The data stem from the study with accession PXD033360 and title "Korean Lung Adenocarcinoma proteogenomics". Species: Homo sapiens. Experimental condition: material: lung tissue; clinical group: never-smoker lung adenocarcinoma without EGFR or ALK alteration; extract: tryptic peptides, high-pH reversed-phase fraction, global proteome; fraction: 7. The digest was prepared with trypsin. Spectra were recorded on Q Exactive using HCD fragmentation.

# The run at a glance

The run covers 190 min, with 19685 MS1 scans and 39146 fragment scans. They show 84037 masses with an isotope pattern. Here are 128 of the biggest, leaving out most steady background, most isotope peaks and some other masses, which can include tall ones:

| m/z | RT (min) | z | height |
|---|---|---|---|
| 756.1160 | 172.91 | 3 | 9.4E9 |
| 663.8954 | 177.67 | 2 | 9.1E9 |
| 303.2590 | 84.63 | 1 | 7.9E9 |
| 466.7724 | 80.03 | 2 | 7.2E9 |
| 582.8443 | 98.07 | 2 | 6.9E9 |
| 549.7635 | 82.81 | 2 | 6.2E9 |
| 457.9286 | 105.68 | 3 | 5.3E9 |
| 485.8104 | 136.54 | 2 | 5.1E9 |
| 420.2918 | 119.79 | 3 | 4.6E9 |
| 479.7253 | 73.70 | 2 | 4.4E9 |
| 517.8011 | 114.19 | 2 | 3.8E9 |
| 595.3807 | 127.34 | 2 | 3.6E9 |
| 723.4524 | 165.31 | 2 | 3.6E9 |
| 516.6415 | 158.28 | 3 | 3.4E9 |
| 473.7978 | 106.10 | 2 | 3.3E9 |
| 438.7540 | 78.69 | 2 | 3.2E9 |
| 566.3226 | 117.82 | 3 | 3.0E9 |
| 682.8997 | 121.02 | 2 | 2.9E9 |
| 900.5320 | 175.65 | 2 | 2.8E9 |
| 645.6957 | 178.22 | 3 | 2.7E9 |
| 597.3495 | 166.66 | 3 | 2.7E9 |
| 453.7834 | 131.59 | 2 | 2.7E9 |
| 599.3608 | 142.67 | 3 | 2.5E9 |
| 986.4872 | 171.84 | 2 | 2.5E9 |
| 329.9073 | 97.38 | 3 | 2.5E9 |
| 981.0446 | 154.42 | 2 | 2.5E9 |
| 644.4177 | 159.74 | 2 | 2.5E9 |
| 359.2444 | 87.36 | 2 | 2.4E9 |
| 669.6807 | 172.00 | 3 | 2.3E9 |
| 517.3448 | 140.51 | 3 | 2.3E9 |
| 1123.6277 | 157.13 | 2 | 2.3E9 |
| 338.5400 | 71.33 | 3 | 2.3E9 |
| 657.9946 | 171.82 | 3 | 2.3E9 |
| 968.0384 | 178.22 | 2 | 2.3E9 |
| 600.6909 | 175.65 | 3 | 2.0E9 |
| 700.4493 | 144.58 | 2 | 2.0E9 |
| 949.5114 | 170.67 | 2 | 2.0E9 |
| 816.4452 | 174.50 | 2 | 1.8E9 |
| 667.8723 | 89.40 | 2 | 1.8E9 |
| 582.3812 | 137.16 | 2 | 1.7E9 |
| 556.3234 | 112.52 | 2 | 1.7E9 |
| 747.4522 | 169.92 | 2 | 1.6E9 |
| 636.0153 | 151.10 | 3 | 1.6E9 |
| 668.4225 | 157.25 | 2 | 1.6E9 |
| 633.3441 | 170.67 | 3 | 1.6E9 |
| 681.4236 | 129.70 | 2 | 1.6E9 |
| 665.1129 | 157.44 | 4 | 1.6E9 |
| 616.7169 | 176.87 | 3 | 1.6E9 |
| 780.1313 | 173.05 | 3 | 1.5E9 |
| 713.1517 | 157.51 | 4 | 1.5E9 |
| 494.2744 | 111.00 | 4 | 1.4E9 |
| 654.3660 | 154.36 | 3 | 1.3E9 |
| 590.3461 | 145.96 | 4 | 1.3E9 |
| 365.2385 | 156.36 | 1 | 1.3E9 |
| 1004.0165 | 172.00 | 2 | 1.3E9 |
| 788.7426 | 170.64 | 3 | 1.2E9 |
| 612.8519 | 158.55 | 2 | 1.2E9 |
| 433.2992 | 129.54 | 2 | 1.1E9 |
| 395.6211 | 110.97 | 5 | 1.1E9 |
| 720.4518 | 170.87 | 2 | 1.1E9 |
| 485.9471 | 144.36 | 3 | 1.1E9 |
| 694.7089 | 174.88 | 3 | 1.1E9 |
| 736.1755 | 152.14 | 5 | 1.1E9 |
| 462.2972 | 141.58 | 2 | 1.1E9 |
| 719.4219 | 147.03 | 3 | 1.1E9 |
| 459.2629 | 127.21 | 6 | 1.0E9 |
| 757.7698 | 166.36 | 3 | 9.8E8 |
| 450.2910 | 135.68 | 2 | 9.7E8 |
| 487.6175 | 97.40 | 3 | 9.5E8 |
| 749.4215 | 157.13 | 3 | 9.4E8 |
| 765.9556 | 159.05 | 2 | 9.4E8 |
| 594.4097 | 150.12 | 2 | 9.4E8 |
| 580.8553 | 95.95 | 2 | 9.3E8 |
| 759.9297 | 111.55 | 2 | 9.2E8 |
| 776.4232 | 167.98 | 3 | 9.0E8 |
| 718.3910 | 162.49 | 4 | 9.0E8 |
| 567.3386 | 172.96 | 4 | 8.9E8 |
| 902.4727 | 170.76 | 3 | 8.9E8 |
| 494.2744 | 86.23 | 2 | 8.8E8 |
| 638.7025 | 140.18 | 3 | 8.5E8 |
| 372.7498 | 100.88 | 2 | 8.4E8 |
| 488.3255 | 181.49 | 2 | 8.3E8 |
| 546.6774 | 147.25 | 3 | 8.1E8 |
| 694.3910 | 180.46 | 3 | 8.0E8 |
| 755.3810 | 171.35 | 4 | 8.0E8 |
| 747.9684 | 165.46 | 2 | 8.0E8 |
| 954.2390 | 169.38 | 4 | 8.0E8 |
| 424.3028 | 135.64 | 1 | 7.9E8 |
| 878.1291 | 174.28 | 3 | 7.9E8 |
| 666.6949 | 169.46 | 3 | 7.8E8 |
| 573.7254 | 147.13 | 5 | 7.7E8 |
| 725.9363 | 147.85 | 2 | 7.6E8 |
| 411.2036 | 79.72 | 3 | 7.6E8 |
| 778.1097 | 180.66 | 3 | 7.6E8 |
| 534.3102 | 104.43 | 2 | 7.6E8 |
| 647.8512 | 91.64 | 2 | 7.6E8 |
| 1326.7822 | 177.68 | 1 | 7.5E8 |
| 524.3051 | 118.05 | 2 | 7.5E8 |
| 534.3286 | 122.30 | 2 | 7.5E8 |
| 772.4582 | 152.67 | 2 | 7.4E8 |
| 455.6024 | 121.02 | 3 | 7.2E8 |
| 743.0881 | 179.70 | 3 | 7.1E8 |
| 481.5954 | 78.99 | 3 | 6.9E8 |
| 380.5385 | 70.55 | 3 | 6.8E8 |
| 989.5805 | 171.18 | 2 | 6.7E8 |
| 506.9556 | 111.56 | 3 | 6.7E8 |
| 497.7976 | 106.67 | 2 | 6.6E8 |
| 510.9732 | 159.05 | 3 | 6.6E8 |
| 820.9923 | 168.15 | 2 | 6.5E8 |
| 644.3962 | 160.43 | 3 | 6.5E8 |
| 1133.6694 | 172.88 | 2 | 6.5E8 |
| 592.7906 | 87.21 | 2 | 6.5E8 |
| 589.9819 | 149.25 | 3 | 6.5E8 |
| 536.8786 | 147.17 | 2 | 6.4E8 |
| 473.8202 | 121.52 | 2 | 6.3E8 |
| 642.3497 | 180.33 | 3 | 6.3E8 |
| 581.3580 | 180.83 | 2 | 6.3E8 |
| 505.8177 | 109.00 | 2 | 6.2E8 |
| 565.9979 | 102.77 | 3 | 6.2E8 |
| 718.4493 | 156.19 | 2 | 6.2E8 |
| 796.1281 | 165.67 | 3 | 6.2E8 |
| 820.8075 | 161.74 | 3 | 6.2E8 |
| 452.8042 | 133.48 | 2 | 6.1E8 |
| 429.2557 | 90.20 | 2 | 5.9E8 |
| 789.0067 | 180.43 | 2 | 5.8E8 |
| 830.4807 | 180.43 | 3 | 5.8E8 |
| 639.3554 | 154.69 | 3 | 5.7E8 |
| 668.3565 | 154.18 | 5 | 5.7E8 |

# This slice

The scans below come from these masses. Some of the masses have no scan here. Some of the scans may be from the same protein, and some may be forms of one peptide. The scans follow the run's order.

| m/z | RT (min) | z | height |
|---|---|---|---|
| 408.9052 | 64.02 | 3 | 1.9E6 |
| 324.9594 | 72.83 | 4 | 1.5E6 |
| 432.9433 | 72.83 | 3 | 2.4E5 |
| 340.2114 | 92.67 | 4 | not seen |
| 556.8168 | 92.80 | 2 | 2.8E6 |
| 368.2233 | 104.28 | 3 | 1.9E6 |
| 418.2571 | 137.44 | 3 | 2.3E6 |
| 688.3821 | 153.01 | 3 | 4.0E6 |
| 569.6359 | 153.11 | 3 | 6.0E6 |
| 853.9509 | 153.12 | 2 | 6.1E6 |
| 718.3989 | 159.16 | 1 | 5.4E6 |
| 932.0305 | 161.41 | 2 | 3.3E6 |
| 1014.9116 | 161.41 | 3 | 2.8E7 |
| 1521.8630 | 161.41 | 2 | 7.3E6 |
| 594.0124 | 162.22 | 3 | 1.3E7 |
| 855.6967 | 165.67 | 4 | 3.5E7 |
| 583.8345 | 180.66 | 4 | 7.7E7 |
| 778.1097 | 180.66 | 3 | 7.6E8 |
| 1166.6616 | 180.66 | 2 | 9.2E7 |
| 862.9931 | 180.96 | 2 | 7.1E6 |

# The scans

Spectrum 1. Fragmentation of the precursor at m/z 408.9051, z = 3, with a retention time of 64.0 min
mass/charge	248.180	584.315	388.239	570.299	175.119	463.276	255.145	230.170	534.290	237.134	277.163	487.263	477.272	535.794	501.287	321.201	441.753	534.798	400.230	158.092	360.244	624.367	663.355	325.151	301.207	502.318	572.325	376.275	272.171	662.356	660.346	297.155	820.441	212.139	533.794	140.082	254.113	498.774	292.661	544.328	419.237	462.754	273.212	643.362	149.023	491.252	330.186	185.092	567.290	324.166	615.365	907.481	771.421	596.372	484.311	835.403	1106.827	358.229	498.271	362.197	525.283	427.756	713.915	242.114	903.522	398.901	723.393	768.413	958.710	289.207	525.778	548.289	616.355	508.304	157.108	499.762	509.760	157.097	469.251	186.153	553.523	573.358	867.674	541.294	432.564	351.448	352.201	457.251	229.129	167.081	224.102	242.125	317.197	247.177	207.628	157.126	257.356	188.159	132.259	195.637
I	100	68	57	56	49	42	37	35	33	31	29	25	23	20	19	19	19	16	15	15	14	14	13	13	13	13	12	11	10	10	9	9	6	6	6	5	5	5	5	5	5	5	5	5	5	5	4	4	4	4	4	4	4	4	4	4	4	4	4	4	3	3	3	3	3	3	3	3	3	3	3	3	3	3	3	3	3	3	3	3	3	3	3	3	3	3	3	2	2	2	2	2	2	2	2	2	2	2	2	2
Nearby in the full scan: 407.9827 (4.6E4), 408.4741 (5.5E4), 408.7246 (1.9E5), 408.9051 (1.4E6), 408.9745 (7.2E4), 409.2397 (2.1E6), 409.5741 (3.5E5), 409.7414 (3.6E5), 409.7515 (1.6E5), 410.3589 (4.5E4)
Labelled peaks: {"y1-H2O": 157.11, "y1-NH3": 158.09, "y1": 175.12, "int PSG-H2O": 224.10, "tag ion": 230.17, "int PSG": 242.11, "y2-NH3": 255.15, "y2": 272.17, "a1": 273.21, "y6^2+": 292.66, "b1": 301.21, "b4^2+": 321.20, "a2": 360.24, "y7-NH3^2+": 362.20, "b2": 388.24, "y4": 400.23, "y8^2+": 419.24, "b7^2+": 441.75, "y9^2+": 462.75, "y5-H2O": 469.25, "b8^2+": 477.27, "y5": 487.26, "y6-NH3": 567.29, "y6": 584.32, "b4-NH3": 624.37, "y7-NH3": 723.39, "y8-NH3": 820.44, "y9-NH3": 907.48}
Top candidate: [TMT6plex]-ASPRPSGAPR
Match probability: 0.99
Competing matches: none found
Protein: Ephrin type-A receptor 1 (EPHA1, P21709)

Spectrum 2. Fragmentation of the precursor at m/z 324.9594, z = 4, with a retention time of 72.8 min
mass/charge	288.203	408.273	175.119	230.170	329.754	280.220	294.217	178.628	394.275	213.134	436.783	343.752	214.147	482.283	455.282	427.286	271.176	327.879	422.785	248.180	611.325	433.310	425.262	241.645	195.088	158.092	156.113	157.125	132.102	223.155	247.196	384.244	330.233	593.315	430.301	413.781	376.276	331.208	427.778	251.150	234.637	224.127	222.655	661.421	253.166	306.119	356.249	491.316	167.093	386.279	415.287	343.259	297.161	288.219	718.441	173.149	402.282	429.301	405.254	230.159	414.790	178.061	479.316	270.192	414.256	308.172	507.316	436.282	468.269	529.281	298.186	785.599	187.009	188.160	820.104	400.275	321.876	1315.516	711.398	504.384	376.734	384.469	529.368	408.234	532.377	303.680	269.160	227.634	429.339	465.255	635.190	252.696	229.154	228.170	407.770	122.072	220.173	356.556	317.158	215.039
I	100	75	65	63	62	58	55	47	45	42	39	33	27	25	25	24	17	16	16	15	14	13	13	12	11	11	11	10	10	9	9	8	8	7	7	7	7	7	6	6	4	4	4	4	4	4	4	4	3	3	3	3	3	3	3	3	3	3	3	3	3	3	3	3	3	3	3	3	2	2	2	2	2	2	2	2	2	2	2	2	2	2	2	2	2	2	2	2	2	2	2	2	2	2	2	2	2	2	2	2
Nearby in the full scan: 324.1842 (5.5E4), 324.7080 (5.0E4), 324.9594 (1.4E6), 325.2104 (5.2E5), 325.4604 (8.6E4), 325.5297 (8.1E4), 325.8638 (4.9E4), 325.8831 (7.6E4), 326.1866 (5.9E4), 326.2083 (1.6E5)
Labelled peaks: {"y1-NH3": 158.09, "int GH-CO": 167.09, "y1": 175.12, "int GH": 195.09, "y3^2+": 213.13, "int HL-CO": 223.16, "tag ion": 230.17, "y4^2+": 241.65, "int HL": 251.15, "y2-H2O": 270.19, "y2-NH3": 271.18, "y2": 288.20, "b1^2+": 294.22, "y5-H2O^2+": 297.16, "int GHL": 308.17, "b2^2+": 343.75, "y3-NH3": 408.23, "b3^2+": 408.27, "y3": 425.26, "b4-H2O^2+": 427.78, "b4^2+": 436.78, "y4-NH3": 465.26, "y4": 482.28, "y5-H2O": 593.32, "y5": 611.33}
Top candidate: [TMT6plex]-K[TMT6plex]VEGHLR
Match probability: 0.99
Competing matches: none found
Protein: Paralemmin-3 (PALM3, A6NDB9)

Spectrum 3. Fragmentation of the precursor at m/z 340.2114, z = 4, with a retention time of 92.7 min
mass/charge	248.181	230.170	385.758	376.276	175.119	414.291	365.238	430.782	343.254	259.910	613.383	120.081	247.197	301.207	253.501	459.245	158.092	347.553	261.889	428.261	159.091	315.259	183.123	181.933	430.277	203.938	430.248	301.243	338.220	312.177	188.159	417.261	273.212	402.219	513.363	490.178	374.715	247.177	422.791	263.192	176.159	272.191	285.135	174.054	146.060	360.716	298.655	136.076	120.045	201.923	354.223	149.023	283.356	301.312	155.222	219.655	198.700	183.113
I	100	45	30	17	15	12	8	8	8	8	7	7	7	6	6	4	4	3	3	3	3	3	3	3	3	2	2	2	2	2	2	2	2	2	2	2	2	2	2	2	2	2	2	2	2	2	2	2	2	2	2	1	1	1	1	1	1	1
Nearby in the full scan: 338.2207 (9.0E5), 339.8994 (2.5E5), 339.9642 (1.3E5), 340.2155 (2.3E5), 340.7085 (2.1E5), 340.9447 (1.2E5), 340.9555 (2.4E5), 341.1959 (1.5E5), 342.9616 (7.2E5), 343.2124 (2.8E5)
Labelled peaks: nothing assigned
Top candidate: none found

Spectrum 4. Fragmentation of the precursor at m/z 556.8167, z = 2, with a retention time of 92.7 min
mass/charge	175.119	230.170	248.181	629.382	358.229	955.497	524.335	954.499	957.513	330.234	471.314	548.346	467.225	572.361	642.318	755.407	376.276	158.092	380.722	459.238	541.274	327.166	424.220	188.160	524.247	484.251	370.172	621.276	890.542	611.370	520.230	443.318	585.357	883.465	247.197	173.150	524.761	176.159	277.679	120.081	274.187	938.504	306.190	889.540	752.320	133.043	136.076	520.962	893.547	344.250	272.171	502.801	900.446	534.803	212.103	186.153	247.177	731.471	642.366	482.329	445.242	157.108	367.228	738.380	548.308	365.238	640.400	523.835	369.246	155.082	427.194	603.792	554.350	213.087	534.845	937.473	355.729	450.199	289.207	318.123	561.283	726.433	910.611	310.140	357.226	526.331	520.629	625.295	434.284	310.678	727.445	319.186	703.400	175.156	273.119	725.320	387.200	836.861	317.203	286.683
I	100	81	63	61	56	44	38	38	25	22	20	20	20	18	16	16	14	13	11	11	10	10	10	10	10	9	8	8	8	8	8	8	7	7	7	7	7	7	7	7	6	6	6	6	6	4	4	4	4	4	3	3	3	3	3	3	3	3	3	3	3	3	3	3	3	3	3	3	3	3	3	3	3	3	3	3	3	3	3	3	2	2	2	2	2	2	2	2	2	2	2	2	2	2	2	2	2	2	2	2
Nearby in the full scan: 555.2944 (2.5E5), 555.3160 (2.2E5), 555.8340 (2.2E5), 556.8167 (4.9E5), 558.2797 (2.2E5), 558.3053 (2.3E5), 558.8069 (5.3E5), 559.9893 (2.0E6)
Labelled peaks: {"int GP": 155.08, "y1-H2O": 157.11, "y1-NH3": 158.09, "y1": 175.12, "int PD": 213.09, "tag ion": 230.17, "y2-NH3": 273.12, "int PPD": 310.14, "a1": 330.23, "b1": 358.23, "y3-NH3": 370.17, "y3": 387.20, "a2": 443.32, "y4-NH3": 467.23, "b2": 471.31, "y4": 484.25, "y5-NH3": 524.25, "y5": 541.27, "prec-NH3^2+": 548.31, "b3-H2O": 554.35, "b3": 572.36, "b4-H2O": 611.37, "y6-NH3": 625.30, "b4": 629.38, "y6": 642.32, "b5": 726.43, "y7-NH3": 738.38, "y7": 755.41, "b7": 938.50}
Top candidate: [TMT6plex]-QITGPPDR
Match probability: 0.99
Competing matches: none found
Protein: Far upstream element-binding protein 1 (FUBP1, Q96AE4)

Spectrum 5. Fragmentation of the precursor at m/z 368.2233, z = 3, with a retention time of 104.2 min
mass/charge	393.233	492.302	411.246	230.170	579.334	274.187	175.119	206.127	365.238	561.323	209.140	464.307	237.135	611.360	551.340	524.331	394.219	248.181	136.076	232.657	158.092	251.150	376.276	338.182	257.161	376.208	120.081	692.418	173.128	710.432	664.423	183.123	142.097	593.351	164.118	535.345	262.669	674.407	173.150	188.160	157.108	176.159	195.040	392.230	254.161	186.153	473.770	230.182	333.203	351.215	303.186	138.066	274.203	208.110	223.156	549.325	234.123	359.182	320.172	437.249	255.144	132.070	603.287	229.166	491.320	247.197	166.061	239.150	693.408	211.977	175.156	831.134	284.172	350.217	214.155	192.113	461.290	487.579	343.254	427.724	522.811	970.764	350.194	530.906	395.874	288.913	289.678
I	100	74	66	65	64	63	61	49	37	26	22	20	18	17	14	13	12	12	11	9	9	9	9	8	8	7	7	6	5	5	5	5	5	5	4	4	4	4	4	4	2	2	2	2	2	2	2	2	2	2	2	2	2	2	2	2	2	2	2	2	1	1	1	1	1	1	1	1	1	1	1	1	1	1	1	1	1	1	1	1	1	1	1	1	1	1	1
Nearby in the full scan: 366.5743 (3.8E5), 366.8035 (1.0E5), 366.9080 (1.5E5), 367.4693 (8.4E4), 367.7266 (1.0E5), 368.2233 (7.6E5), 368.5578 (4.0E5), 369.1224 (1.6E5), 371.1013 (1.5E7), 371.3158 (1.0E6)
Labelled peaks: {"imm Y": 136.08, "y1-H2O": 157.11, "y1-NH3": 158.09, "y1": 175.12, "y3^2+": 206.13, "int HV-CO": 209.14, "int LH-CO": 223.16, "tag ion": 230.17, "int HV": 237.14, "int LH": 251.15, "y2-NH3": 257.16, "y4^2+": 262.67, "y2": 274.19, "int SLH-H2O": 320.17, "int SLH": 338.18, "int LHV": 350.22, "a1": 365.24, "b1": 393.23, "y3-NH3": 394.22, "y3": 411.25, "int VSLH": 437.25, "a2": 464.31, "b2": 492.30, "y4": 524.33, "a3": 551.34, "b3-H2O": 561.32, "b3": 579.33, "y5-H2O": 593.35, "y5": 611.36, "a4": 664.42, "b4-H2O": 674.41, "b4": 692.42, "y6-NH3": 693.41, "y6": 710.43}
Top candidate: [TMT6plex]-YVSLHVR
Match probability: 0.99
Competing matches: none found
Protein: N-alpha-acetyltransferase 10 (NAA10, P41227) (or a close relative)

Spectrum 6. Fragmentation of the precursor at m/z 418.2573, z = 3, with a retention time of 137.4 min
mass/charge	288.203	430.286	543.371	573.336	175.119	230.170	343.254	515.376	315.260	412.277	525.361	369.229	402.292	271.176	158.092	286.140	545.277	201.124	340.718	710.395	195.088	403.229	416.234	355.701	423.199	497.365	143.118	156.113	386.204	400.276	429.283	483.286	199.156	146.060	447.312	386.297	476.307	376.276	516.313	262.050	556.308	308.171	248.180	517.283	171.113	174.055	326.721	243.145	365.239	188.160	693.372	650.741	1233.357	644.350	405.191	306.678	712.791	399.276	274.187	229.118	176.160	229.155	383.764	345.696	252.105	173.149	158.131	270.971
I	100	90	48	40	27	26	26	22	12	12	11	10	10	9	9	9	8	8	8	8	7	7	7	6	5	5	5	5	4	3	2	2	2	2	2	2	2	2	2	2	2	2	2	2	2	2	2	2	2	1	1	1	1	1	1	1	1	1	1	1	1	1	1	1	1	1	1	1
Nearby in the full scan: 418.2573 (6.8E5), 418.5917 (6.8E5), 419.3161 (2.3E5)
Labelled peaks: {"int GI-CO": 143.12, "y1-NH3": 158.09, "int GI": 171.11, "y1": 175.12, "int HG": 195.09, "int SL": 201.12, "int ID": 229.12, "tag ion": 230.17, "y2-NH3": 271.18, "int GID": 286.14, "y2": 288.20, "int LHG": 308.17, "a1": 315.26, "b4^2+": 340.72, "b1": 343.25, "y6^2+": 355.70, "b5^2+": 369.23, "y3-NH3": 386.20, "a2": 402.29, "y3": 403.23, "b2-H2O": 412.28, "int HGID": 423.20, "b2": 430.29, "b7^2+": 483.29, "a3": 515.38, "y4": 516.31, "b3-H2O": 525.36, "b3": 543.37, "y5-NH3": 556.31, "y5": 573.34, "y6-NH3": 693.37, "y6": 710.40}
Top candidate: [TMT6plex]-ISLHGIDLR
Match probability: 0.99
Competing matches: none found
Protein: Telomerase protein component 1 (TEP1, Q99973)

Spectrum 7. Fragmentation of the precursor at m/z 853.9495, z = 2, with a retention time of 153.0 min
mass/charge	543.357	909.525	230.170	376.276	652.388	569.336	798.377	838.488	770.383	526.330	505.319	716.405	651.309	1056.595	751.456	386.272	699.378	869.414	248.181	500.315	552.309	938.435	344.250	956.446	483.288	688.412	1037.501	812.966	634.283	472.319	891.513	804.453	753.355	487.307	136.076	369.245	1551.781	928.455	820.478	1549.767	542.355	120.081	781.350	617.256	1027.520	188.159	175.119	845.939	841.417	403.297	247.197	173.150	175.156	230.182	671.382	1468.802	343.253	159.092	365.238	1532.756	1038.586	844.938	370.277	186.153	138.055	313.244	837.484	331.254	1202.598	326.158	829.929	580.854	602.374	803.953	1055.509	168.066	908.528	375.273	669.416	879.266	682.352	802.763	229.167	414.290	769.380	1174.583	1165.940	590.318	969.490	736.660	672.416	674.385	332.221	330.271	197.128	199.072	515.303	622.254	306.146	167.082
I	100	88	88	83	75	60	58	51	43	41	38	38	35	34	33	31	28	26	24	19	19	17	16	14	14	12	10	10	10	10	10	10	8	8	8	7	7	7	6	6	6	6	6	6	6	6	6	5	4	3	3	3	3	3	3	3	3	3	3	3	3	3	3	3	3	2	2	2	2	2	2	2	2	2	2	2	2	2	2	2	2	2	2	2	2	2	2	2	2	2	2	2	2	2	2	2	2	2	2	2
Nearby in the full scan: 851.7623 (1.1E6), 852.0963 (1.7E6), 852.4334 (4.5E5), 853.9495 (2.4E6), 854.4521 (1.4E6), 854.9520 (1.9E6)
Labelled peaks: {"imm F": 120.08, "tag ion": 230.17, "int FAS": 306.15, "y1": 376.28, "b1": 386.27, "a2": 472.32, "b2-NH3": 483.29, "y2-H2O": 487.31, "b2": 500.32, "y2": 505.32, "b3-NH3": 634.28, "b3": 651.31, "y3": 652.39, "y4": 751.46, "a4": 770.38, "b4-NH3": 781.35, "b4": 798.38, "y5-H2O": 820.48, "y5": 838.49, "a5": 841.42, "prec-H2O^2+": 844.94, "b5": 869.41, "y6-H2O": 891.51, "y6": 909.53, "a6": 928.46, "b6-H2O": 938.44, "b6": 956.45, "a7": 1027.52, "b7-H2O": 1037.50, "y7-H2O": 1038.59, "b7": 1055.51, "y7": 1056.60}
Top candidate: [TMT6plex]-RNC[Trioxidation]FASVFEK[TMT6plex]
Match probability: 0.90
Competing matches: none found
Protein: Actin-related protein 2/3 complex subunit 2 (ARPC2, O15144)

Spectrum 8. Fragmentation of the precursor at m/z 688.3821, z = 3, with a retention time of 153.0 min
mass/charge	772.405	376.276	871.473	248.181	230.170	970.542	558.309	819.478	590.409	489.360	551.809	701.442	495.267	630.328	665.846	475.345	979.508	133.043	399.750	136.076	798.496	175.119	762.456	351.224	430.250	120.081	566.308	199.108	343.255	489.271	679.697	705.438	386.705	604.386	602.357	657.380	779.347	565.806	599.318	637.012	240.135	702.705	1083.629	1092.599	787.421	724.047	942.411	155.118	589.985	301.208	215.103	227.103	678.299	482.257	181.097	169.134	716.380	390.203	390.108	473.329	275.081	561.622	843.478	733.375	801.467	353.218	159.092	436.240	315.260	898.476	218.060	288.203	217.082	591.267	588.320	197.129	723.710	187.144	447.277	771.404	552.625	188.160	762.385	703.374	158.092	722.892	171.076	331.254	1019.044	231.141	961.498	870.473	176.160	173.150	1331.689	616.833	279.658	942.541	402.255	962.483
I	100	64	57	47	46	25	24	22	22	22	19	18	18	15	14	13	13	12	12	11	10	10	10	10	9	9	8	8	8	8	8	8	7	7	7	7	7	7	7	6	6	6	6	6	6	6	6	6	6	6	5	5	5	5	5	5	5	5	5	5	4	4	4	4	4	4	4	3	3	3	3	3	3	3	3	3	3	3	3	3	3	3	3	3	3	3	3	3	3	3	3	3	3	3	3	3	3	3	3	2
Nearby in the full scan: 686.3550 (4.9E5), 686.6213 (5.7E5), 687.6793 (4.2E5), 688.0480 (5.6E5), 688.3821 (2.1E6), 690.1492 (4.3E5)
Labelled peaks: {"imm C(cam)": 133.04, "int VD": 215.10, "int DT": 217.08, "int C[Carbamidomethyl]G": 218.06, "tag ion": 230.17, "int C[Carbamidomethyl]GG": 275.08, "b1": 301.21, "y4^2+": 353.22, "y1": 376.28, "int C[Carbamidomethyl]GGD": 390.11, "a2": 402.26, "b2": 430.25, "y2": 489.36, "b3": 558.31, "y3": 590.41, "b4": 657.38, "y4": 705.44, "y5": 762.46, "b5": 772.41, "y6-H2O": 801.47, "y6": 819.48, "a6": 843.48, "b6": 871.47, "a7": 942.54, "y7-H2O": 961.50, "y7-NH3": 962.48, "b7": 970.54, "y7": 979.51, "b8": 1083.63, "y8": 1092.60}
Top candidate: [TMT6plex]-AEQVDVVLC[Carbamidomethyl]GGDTLK[TMT6plex] via the M+1 peak
Match probability: 0.99
Competing matches: none found
Protein: Telomerase protein component 1 (TEP1, Q99973)

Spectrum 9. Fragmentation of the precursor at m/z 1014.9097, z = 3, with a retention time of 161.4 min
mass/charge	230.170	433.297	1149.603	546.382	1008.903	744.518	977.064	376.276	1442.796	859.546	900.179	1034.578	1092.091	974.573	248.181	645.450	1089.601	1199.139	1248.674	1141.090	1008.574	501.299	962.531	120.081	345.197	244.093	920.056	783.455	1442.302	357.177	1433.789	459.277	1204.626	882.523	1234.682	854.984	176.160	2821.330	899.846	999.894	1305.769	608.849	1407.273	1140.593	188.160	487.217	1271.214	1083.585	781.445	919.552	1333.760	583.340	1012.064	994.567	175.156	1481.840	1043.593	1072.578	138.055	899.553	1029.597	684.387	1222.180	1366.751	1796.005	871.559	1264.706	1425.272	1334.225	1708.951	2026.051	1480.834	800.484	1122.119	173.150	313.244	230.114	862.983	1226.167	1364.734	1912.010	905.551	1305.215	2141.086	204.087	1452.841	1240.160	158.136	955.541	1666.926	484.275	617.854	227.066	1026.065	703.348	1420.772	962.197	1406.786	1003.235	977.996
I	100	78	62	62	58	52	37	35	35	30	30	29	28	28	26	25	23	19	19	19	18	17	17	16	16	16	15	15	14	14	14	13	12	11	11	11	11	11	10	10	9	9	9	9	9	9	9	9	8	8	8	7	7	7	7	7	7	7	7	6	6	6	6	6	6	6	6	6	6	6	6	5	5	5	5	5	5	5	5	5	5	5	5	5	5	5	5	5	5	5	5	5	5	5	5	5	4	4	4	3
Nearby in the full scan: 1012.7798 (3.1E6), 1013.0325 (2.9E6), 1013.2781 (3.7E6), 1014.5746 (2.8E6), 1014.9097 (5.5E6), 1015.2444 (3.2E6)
Labelled peaks: {"imm F": 120.08, "tag ion": 230.17, "b1": 345.20, "y1": 376.28, "y2": 433.30, "b2-NH3": 484.28, "b2": 501.30, "y3": 546.38, "b3-NH3": 583.34, "b9-H2O^2+": 608.85, "b9^2+": 617.85, "y4": 645.45, "b4-NH3": 684.39, "int K[TMT6plex]DDD": 703.35, "y5": 744.52, "y10^2+": 781.45, "b5-NH3": 783.46, "b5": 800.48, "y11^2+": 854.98, "y6": 859.55, "a6": 871.56, "b6-NH3": 882.52, "b6": 899.55, "y20^3+": 899.85, "y20^3+ M+1": 900.18, "b12^2+": 919.55, "b12^2+ M+1": 920.06, "y7": 974.57, "b13^2+": 977.06, "prec-H2O^3+": 1008.57, "prec-NH3^3+": 1008.90, "b14-NH3^2+": 1026.07, "b7-NH3": 1029.60, "b14^2+": 1034.58, "y8-NH3": 1072.58, "b15-NH3^2+": 1083.59, "y8": 1089.60, "b15^2+": 1092.09, "b16-H2O^2+": 1140.59, "b16-NH3^2+": 1141.09, "b16^2+": 1149.60, "b17^2+": 1199.14, "y9": 1204.63, "b18-NH3^2+": 1240.16, "b18^2+": 1248.67, "y19^2+": 1271.21, "b19^2+": 1305.22, "a10": 1305.77, "b10": 1333.76, "a11": 1452.84, "b11": 1480.83, "b11 M+1": 1481.84, "y11": 1708.95}
Top candidate: [TMT6plex]-DRVTVVFSTVFK[TMT6plex]DDDDVVIGK[TMT6plex] via the M+1 peak
Match probability: 0.99
Competing matches: none found
Protein: Actin-related protein 2/3 complex subunit 2 (ARPC2, O15144)

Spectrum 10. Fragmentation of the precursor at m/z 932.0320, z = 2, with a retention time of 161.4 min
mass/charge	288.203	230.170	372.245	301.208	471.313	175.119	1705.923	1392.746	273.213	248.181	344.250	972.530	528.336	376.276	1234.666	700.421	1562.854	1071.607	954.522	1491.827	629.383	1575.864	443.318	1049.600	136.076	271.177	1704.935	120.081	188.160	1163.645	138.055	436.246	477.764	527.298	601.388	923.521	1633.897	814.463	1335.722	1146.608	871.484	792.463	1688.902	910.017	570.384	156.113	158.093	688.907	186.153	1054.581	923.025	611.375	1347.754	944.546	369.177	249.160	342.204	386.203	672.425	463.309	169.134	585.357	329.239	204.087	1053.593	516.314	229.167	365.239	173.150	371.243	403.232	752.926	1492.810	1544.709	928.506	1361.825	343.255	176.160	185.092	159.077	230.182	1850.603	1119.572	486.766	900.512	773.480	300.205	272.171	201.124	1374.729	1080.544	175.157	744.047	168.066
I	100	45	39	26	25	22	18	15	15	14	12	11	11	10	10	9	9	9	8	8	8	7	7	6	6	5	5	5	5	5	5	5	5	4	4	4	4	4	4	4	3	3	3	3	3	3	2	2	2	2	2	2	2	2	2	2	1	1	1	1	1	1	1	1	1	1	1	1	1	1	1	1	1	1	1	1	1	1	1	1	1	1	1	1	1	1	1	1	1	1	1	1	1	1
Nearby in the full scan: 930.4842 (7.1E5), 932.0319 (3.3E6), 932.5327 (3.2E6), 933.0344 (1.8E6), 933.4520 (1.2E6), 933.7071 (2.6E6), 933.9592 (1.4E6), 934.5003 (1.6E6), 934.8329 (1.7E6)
Labelled peaks: {"imm Y": 136.08, "y1-NH3": 158.09, "int GT": 159.08, "y1": 175.12, "int TV": 201.12, "tag ion": 230.17, "y2-NH3": 271.18, "a1": 273.21, "y2": 288.20, "b1": 301.21, "int LLD": 342.20, "a2": 344.25, "b2": 372.25, "y3-NH3": 386.20, "y3": 403.23, "a3": 443.32, "b3": 471.31, "y4": 516.31, "b4": 528.34, "a5": 601.39, "b5-H2O": 611.38, "b5": 629.38, "a6": 672.43, "b6": 700.42, "y6": 792.46, "b7": 814.46, "b8": 871.48, "prec-H2O^2+": 923.03, "prec-NH3^2+": 923.52, "b9-H2O": 954.52, "b9": 972.53, "y9": 1049.60, "b10-H2O": 1053.59, "b10-NH3": 1054.58, "b10": 1071.61, "y10-NH3": 1146.61, "y10": 1163.65, "b11": 1234.67, "y12": 1335.72, "b12": 1347.75, "y13-H2O": 1374.73, "y13": 1392.75, "y14": 1491.83, "y15": 1562.85, "b14": 1575.86}
Top candidate: [TMT6plex]-AAVGTANGTVYLLDLR
Match probability: 0.99
Competing matches: none found
Protein: Telomerase protein component 1 (TEP1, Q99973)

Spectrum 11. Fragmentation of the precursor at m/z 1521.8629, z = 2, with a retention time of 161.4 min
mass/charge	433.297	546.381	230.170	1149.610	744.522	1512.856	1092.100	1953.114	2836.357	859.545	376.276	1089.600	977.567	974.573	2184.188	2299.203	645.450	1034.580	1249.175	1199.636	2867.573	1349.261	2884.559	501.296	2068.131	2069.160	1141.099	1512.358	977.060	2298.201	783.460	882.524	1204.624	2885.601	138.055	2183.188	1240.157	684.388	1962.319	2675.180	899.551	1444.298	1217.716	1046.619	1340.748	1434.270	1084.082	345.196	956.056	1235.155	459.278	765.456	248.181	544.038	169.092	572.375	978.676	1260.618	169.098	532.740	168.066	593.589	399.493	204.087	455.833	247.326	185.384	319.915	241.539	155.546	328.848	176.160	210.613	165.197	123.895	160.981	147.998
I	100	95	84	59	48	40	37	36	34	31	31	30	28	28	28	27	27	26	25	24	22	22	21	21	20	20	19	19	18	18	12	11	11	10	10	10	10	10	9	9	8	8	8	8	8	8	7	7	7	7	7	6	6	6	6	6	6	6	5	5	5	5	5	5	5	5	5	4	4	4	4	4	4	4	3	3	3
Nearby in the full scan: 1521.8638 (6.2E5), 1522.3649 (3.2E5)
Labelled peaks: {"tag ion": 230.17, "b1": 345.20, "y1": 376.28, "y2": 433.30, "b2": 501.30, "y3": 546.38, "a3": 572.38, "y4": 645.45, "b4-NH3": 684.39, "y5": 744.52, "b5-NH3": 783.46, "y6": 859.55, "b6-NH3": 882.52, "b6": 899.55, "y7": 974.57, "b13^2+": 977.06, "b13^2+ M+1": 977.57, "b14^2+": 1034.58, "b7": 1046.62, "y8": 1089.60, "b15^2+": 1092.10, "b16-NH3^2+": 1141.10, "b16^2+": 1149.61, "y9": 1204.62, "b18-NH3^2+": 1240.16, "y20-NH3^2+": 1340.75, "y20^2+": 1349.26, "prec-H2O^2+": 1512.36, "prec-NH3^2+": 1512.86, "b13": 1953.11, "b14": 2068.13, "b15": 2183.19, "b15 M+1": 2184.19, "b16": 2298.20, "b16 M+1": 2299.20}
Top candidate: [TMT6plex]-DRVTVVFSTVFK[TMT6plex]DDDDVVIGK[TMT6plex] via the M+1 peak
Match probability: 0.99
Competing matches: none found
Protein: Actin-related protein 2/3 complex subunit 2 (ARPC2, O15144)

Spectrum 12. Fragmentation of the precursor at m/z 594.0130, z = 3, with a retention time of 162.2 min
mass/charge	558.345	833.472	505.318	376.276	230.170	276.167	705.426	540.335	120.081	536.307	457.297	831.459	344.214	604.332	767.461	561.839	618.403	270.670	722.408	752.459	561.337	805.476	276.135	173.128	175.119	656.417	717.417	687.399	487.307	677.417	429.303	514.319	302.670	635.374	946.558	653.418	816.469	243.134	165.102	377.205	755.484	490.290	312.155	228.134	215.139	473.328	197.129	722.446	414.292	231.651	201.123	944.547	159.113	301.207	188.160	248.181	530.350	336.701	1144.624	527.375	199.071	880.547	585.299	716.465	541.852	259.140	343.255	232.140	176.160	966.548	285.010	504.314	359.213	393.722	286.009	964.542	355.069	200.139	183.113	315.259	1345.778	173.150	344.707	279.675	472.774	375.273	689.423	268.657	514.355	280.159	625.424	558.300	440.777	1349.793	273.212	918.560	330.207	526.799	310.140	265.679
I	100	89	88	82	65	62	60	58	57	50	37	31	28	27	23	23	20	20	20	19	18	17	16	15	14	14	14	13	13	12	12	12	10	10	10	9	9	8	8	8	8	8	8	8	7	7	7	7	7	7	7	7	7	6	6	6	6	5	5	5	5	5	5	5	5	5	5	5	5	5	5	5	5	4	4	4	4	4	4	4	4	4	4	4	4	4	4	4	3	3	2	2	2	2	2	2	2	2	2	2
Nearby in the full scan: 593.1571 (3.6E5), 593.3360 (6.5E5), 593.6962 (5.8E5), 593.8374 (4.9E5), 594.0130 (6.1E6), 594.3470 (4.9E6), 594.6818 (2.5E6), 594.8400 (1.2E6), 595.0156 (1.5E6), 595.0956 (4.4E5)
Labelled peaks: {"imm F": 120.08, "int SL-CO": 173.13, "int SL-H2O": 183.11, "int LT-H2O": 197.13, "int SL": 201.12, "int LT": 215.14, "tag ion": 230.17, "int LE": 243.13, "int FQ": 276.14, "b1": 344.21, "y4-NH3^2+": 344.71, "y1": 376.28, "a2": 429.30, "b2": 457.30, "y2-H2O": 487.31, "y2": 505.32, "a3": 530.35, "b3-H2O": 540.34, "b3": 558.35, "y3": 618.40, "b4-H2O": 687.40, "a5": 805.48, "y5-H2O": 816.47, "b5": 833.47, "a6": 918.56, "b6": 946.56, "b8-H2O": 1144.62}
Top candidate: [TMT6plex]-NLTFQLESLEK[TMT6plex]
Match probability: 0.99
Competing matches: none found
Protein: Girdin (CCDC88A, Q3V6T2)

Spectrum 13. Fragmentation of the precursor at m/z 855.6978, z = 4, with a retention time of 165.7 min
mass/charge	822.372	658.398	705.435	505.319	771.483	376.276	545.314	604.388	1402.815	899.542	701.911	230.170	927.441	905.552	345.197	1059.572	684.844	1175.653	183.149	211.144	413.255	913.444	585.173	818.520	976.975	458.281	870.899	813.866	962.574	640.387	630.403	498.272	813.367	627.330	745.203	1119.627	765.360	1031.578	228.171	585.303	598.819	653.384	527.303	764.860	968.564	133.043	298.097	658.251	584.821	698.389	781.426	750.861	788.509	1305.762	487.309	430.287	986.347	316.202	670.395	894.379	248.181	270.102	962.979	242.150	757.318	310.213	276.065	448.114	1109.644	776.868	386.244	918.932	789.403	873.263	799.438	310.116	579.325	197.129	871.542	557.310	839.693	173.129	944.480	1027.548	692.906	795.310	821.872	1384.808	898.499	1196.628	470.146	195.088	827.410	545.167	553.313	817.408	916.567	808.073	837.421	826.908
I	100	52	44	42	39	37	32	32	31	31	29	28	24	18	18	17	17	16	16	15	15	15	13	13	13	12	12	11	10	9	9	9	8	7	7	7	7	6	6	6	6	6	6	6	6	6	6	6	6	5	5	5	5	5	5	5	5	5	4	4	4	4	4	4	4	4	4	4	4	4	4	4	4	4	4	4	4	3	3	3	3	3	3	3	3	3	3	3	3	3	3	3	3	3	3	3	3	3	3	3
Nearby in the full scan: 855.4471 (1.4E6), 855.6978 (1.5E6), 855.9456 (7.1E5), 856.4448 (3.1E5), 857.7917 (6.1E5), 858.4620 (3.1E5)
Labelled peaks: {"imm C(cam)": 133.04, "int PL-CO": 183.15, "int HG": 195.09, "int VP": 197.13, "int PL": 211.14, "tag ion": 230.17, "int LQ": 242.15, "int C[Carbamidomethyl]H-CO": 270.10, "int DC[Carbamidomethyl]": 276.07, "int C[Carbamidomethyl]H": 298.10, "int HGD": 310.12, "int PLV": 310.21, "b1": 345.20, "y1": 376.28, "a2": 430.29, "int GDC[Carbamidomethyl]D": 448.11, "b2": 458.28, "int C[Carbamidomethyl]HGD": 470.15, "y2-H2O": 487.31, "y2": 505.32, "b3-H2O": 527.30, "b3": 545.31, "b8^2+": 598.82, "y3": 604.39, "b9^2+": 627.33, "a4": 630.40, "b4-H2O": 640.39, "b4": 658.40, "b10^2+": 684.84, "y4": 705.44, "b11^2+": 764.86, "b11^2+ M+1": 765.36, "b5": 771.48, "b12-H2O^2+": 813.37, "b12-NH3^2+": 813.87, "y5": 818.52, "b12^2+": 822.37, "b13^2+": 870.90, "a6": 871.54, "b6": 899.54, "y6": 905.55, "b14-NH3^2+": 918.93, "b14^2+": 927.44, "y7": 962.57, "b15^2+": 976.98, "a7": 1031.58, "b7": 1059.57, "y8": 1109.64, "b8": 1196.63, "y10-CH4SO": 1305.76, "y11-CH4SO": 1402.82}
Top candidate: [TMT6plex]-DISILQC[Carbamidomethyl]HGDC[Carbamidomethyl]DPLVPLM[Oxidation]FGSLTVEK[TMT6plex] via the M+1 peak
Match probability: 0.80
Competing matches: [TMT6plex]-DISILQC[Carbamidomethyl]HGDC[Carbamidomethyl]DPLVP[Oxidation]LMFGSLTVEK[TMT6plex] via the M+1 peak (confidence 0.10)
Protein: Acyl-protein thioesterase 1 (LYPLA1, O75608)

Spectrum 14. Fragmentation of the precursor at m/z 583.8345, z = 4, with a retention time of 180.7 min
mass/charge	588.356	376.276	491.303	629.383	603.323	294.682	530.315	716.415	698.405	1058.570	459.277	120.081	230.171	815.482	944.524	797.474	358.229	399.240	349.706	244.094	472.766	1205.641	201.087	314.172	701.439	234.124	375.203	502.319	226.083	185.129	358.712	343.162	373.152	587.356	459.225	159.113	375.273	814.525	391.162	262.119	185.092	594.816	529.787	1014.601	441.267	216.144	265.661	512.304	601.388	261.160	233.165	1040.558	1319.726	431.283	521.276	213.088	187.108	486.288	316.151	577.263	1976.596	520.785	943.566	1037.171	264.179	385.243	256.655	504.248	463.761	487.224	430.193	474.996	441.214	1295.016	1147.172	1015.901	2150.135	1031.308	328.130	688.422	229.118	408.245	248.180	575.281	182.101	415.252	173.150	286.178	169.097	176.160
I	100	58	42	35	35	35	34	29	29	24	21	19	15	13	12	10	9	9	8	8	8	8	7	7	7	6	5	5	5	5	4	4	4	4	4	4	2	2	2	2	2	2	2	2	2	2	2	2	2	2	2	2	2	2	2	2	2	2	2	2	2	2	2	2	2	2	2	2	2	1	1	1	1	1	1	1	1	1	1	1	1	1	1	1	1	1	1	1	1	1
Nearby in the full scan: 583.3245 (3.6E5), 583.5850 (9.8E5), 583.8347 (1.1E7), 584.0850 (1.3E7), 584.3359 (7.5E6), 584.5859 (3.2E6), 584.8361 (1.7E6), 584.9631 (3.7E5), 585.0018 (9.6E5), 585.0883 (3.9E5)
Labelled peaks: {"imm F": 120.08, "int VS-CO": 159.11, "int VS-H2O": 169.10, "int PD-CO": 185.09, "int IA": 185.13, "int VS": 187.11, "int AE": 201.09, "int PD": 213.09, "int EN-H2O": 226.08, "int VE": 229.12, "tag ion": 230.17, "int FI-CO": 233.17, "int NF-CO": 234.12, "int EN": 244.09, "int FI": 261.16, "int NF": 262.12, "int VSV": 286.18, "y3^2+": 294.68, "int IAE": 314.17, "int SVE": 316.15, "int VEN": 343.16, "b1": 358.23, "int ENF-H2O": 373.15, "int NFI": 375.20, "y1": 376.28, "int ENF": 391.16, "int SVEN": 430.19, "a2": 431.28, "b2-H2O": 441.27, "b2": 459.28, "y2": 491.30, "a3": 502.32, "int ENFI": 504.25, "b3-H2O": 512.30, "b3": 530.32, "y3": 588.36, "a4": 601.39, "b4": 629.38, "a5": 688.42, "b5-H2O": 698.41, "y4": 701.44, "b5": 716.42, "b6-H2O": 797.47, "y5": 814.53, "b6": 815.48, "y6": 943.57, "b7": 944.52, "y7": 1014.60, "b8-H2O": 1040.56, "b8": 1058.57, "b9": 1205.64}
Top candidate: [TMT6plex]-QTAVSVENFIAELLPDK[TMT6plex]
Match probability: 0.99
Competing matches: none found
Protein: Protein PRRC1 (PRRC1, Q96M27)

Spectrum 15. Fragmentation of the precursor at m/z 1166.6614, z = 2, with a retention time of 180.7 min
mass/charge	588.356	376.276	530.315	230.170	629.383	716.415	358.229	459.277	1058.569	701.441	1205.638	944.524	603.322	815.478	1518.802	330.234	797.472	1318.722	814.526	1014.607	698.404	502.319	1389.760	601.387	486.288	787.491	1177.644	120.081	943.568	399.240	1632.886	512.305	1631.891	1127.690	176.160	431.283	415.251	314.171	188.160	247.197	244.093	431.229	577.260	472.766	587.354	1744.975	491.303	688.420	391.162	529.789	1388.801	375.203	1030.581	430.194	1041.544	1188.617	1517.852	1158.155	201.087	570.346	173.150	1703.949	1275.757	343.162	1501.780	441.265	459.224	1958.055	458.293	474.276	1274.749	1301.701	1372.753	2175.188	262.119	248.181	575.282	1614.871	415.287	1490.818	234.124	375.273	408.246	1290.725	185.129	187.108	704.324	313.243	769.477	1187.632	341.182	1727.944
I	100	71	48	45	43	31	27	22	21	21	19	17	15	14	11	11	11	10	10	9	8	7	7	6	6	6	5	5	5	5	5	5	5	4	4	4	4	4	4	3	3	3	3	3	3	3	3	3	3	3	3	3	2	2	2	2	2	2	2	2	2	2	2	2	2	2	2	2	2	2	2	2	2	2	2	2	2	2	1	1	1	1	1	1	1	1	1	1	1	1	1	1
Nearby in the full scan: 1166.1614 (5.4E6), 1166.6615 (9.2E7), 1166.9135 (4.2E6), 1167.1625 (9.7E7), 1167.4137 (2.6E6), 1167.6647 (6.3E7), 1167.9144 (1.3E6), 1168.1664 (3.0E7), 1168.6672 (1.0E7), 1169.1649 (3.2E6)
Same neutral mass as scan 14, at another charge and at about the same time. Recurring here: that scan's b9, y1, y2, y3, y4, y5, y6 and y7.
Labelled peaks: {"imm F": 120.08, "int IA": 185.13, "int VS": 187.11, "int AE": 201.09, "tag ion": 230.17, "int NF-CO": 234.12, "int EN": 244.09, "int NF": 262.12, "int IAE": 314.17, "a1": 330.23, "int VEN": 343.16, "b1": 358.23, "int NFI": 375.20, "y1": 376.28, "int ENF": 391.16, "int SVEN": 430.19, "a2": 431.28, "b2-H2O": 441.27, "b2": 459.28, "y2-NH3": 474.28, "y2": 491.30, "a3": 502.32, "b3-H2O": 512.31, "b3": 530.32, "y3-H2O": 570.35, "y3": 588.36, "a4": 601.39, "b4": 629.38, "a5": 688.42, "b5-H2O": 698.40, "y4": 701.44, "b5": 716.42, "a6": 787.49, "b6-H2O": 797.47, "y5": 814.53, "b6": 815.48, "y6": 943.57, "b7": 944.52, "y7": 1014.61, "a8": 1030.58, "b8-NH3": 1041.54, "b8": 1058.57, "y8": 1127.69, "prec-NH3^2+": 1158.16, "a9": 1177.64, "b9-H2O": 1187.63, "b9-NH3": 1188.62, "b9": 1205.64, "y9": 1274.75, "y9 M+1": 1275.76, "a10": 1290.73, "b10-NH3": 1301.70, "b10": 1318.72, "y10": 1388.80, "b11": 1389.76, "b12-NH3": 1501.78, "y11": 1517.85, "b12": 1518.80, "b13-NH3": 1614.87, "b13": 1631.89, "b13 M+1": 1632.89, "y13": 1703.95, "b14-NH3": 1727.94, "b14": 1744.98, "y16-NH3": 1958.06}
Top candidate: [TMT6plex]-QTAVSVENFIAELLPDK[TMT6plex]
Match probability: 0.99
Competing matches: none found
Protein: Protein PRRC1 (PRRC1, Q96M27)

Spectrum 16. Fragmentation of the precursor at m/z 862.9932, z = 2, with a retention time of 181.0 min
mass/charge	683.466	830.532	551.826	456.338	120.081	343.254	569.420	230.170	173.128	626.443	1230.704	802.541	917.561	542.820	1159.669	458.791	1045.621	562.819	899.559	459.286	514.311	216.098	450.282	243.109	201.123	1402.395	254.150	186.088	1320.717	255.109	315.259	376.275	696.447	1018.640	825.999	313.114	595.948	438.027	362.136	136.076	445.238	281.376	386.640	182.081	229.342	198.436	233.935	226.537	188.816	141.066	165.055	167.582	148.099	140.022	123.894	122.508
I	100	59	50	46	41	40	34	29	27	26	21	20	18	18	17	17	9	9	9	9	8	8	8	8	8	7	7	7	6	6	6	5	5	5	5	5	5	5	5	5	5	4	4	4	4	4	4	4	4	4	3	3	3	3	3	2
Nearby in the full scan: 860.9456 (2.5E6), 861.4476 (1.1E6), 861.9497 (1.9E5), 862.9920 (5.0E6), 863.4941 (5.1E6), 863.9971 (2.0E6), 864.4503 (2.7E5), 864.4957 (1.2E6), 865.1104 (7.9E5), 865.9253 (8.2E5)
Labelled peaks: {"imm F": 120.08, "imm Y": 136.08, "int LS-CO": 173.13, "y1": 182.08, "int QG": 186.09, "int LS": 201.12, "int SQ": 216.10, "tag ion": 230.17, "int QGG": 243.11, "a1": 315.26, "b1": 343.25, "b2": 456.34, "b3": 569.42, "b4": 626.44, "b5": 683.47, "a6": 802.54, "b6": 830.53, "b7-H2O": 899.56, "b7": 917.56, "b8": 1045.62, "b10": 1159.67, "b11": 1230.70}
Top candidate: [TMT6plex]-IILGGFSQGGALSLY
Match probability: 0.99
Competing matches: none found
Protein: Acyl-protein thioesterase 1 (LYPLA1, O75608)

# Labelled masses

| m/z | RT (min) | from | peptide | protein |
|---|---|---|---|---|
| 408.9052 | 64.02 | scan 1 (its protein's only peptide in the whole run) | [TMT6plex]-ASPRPSGAPR | EPHA1 (rests on one peptide) |
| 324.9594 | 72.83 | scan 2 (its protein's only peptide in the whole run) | [TMT6plex]-K[TMT6plex]VEGHLR | PALM3 (rests on one peptide) |
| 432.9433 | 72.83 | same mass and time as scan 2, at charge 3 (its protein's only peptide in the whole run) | [TMT6plex]-K[TMT6plex]VEGHLR | PALM3 (rests on one peptide) |
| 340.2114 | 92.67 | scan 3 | not assigned | - |
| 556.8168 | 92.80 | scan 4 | [TMT6plex]-QITGPPDR | FUBP1 |
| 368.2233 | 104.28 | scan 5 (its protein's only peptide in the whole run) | [TMT6plex]-YVSLHVR | NAA10 (or a close relative) (rests on one peptide) |
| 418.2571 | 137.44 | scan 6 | [TMT6plex]-ISLHGIDLR | TEP1 |
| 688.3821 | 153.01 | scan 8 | [TMT6plex]-AEQVDVVLC[Carbamidomethyl]GGDTLK[TMT6plex] via the M+1 peak | TEP1 |
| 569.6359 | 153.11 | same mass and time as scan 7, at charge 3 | [TMT6plex]-RNC[Trioxidation]FASVFEK[TMT6plex] | ARPC2 |
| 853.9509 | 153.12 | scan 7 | [TMT6plex]-RNC[Trioxidation]FASVFEK[TMT6plex] | ARPC2 |
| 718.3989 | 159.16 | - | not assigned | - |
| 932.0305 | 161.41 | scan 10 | [TMT6plex]-AAVGTANGTVYLLDLR | TEP1 |
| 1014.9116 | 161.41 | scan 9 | [TMT6plex]-DRVTVVFSTVFK[TMT6plex]DDDDVVIGK[TMT6plex] via the M+1 peak | ARPC2 |
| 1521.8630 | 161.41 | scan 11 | [TMT6plex]-DRVTVVFSTVFK[TMT6plex]DDDDVVIGK[TMT6plex] via the M+1 peak | ARPC2 |
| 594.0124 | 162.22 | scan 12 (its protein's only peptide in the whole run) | [TMT6plex]-NLTFQLESLEK[TMT6plex] | CCDC88A (rests on one peptide) |
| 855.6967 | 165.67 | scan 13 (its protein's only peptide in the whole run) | [TMT6plex]-DISILQC[Carbamidomethyl]HGDC[Carbamidomethyl]DPLVPLM[Oxidation]FGSLTVEK[TMT6plex] via the M+1 peak (site uncertain) | LYPLA1 (rests on one peptide) |
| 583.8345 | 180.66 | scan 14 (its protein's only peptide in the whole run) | [TMT6plex]-QTAVSVENFIAELLPDK[TMT6plex] | PRRC1 (rests on one peptide) |
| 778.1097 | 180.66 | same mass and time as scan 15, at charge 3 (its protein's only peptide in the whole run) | [TMT6plex]-QTAVSVENFIAELLPDK[TMT6plex] | PRRC1 (rests on one peptide) |
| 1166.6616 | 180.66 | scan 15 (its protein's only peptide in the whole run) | [TMT6plex]-QTAVSVENFIAELLPDK[TMT6plex] | PRRC1 (rests on one peptide) |
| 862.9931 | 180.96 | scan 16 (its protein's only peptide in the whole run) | [TMT6plex]-IILGGFSQGGALSLY | LYPLA1 (rests on one peptide) |

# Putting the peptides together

- Scans 6, 8 and 10: 3 peptides of Telomerase protein component 1 (TEP1, Q99973). These scans cover residues 716-730, 934-942 and 1691-1706 of its 2627 residues.
- Scans 7, 9 and 11: 2 peptides of Actin-related protein 2/3 complex subunit 2 (ARPC2, O15144). These scans cover residues 118-127 and 159-179 of its 300 residues.
- Scans 13 and 16: 2 peptides of Acyl-protein thioesterase 1 (LYPLA1, O75608). These scans cover residues 113-127 and 163-188 of its 230 residues.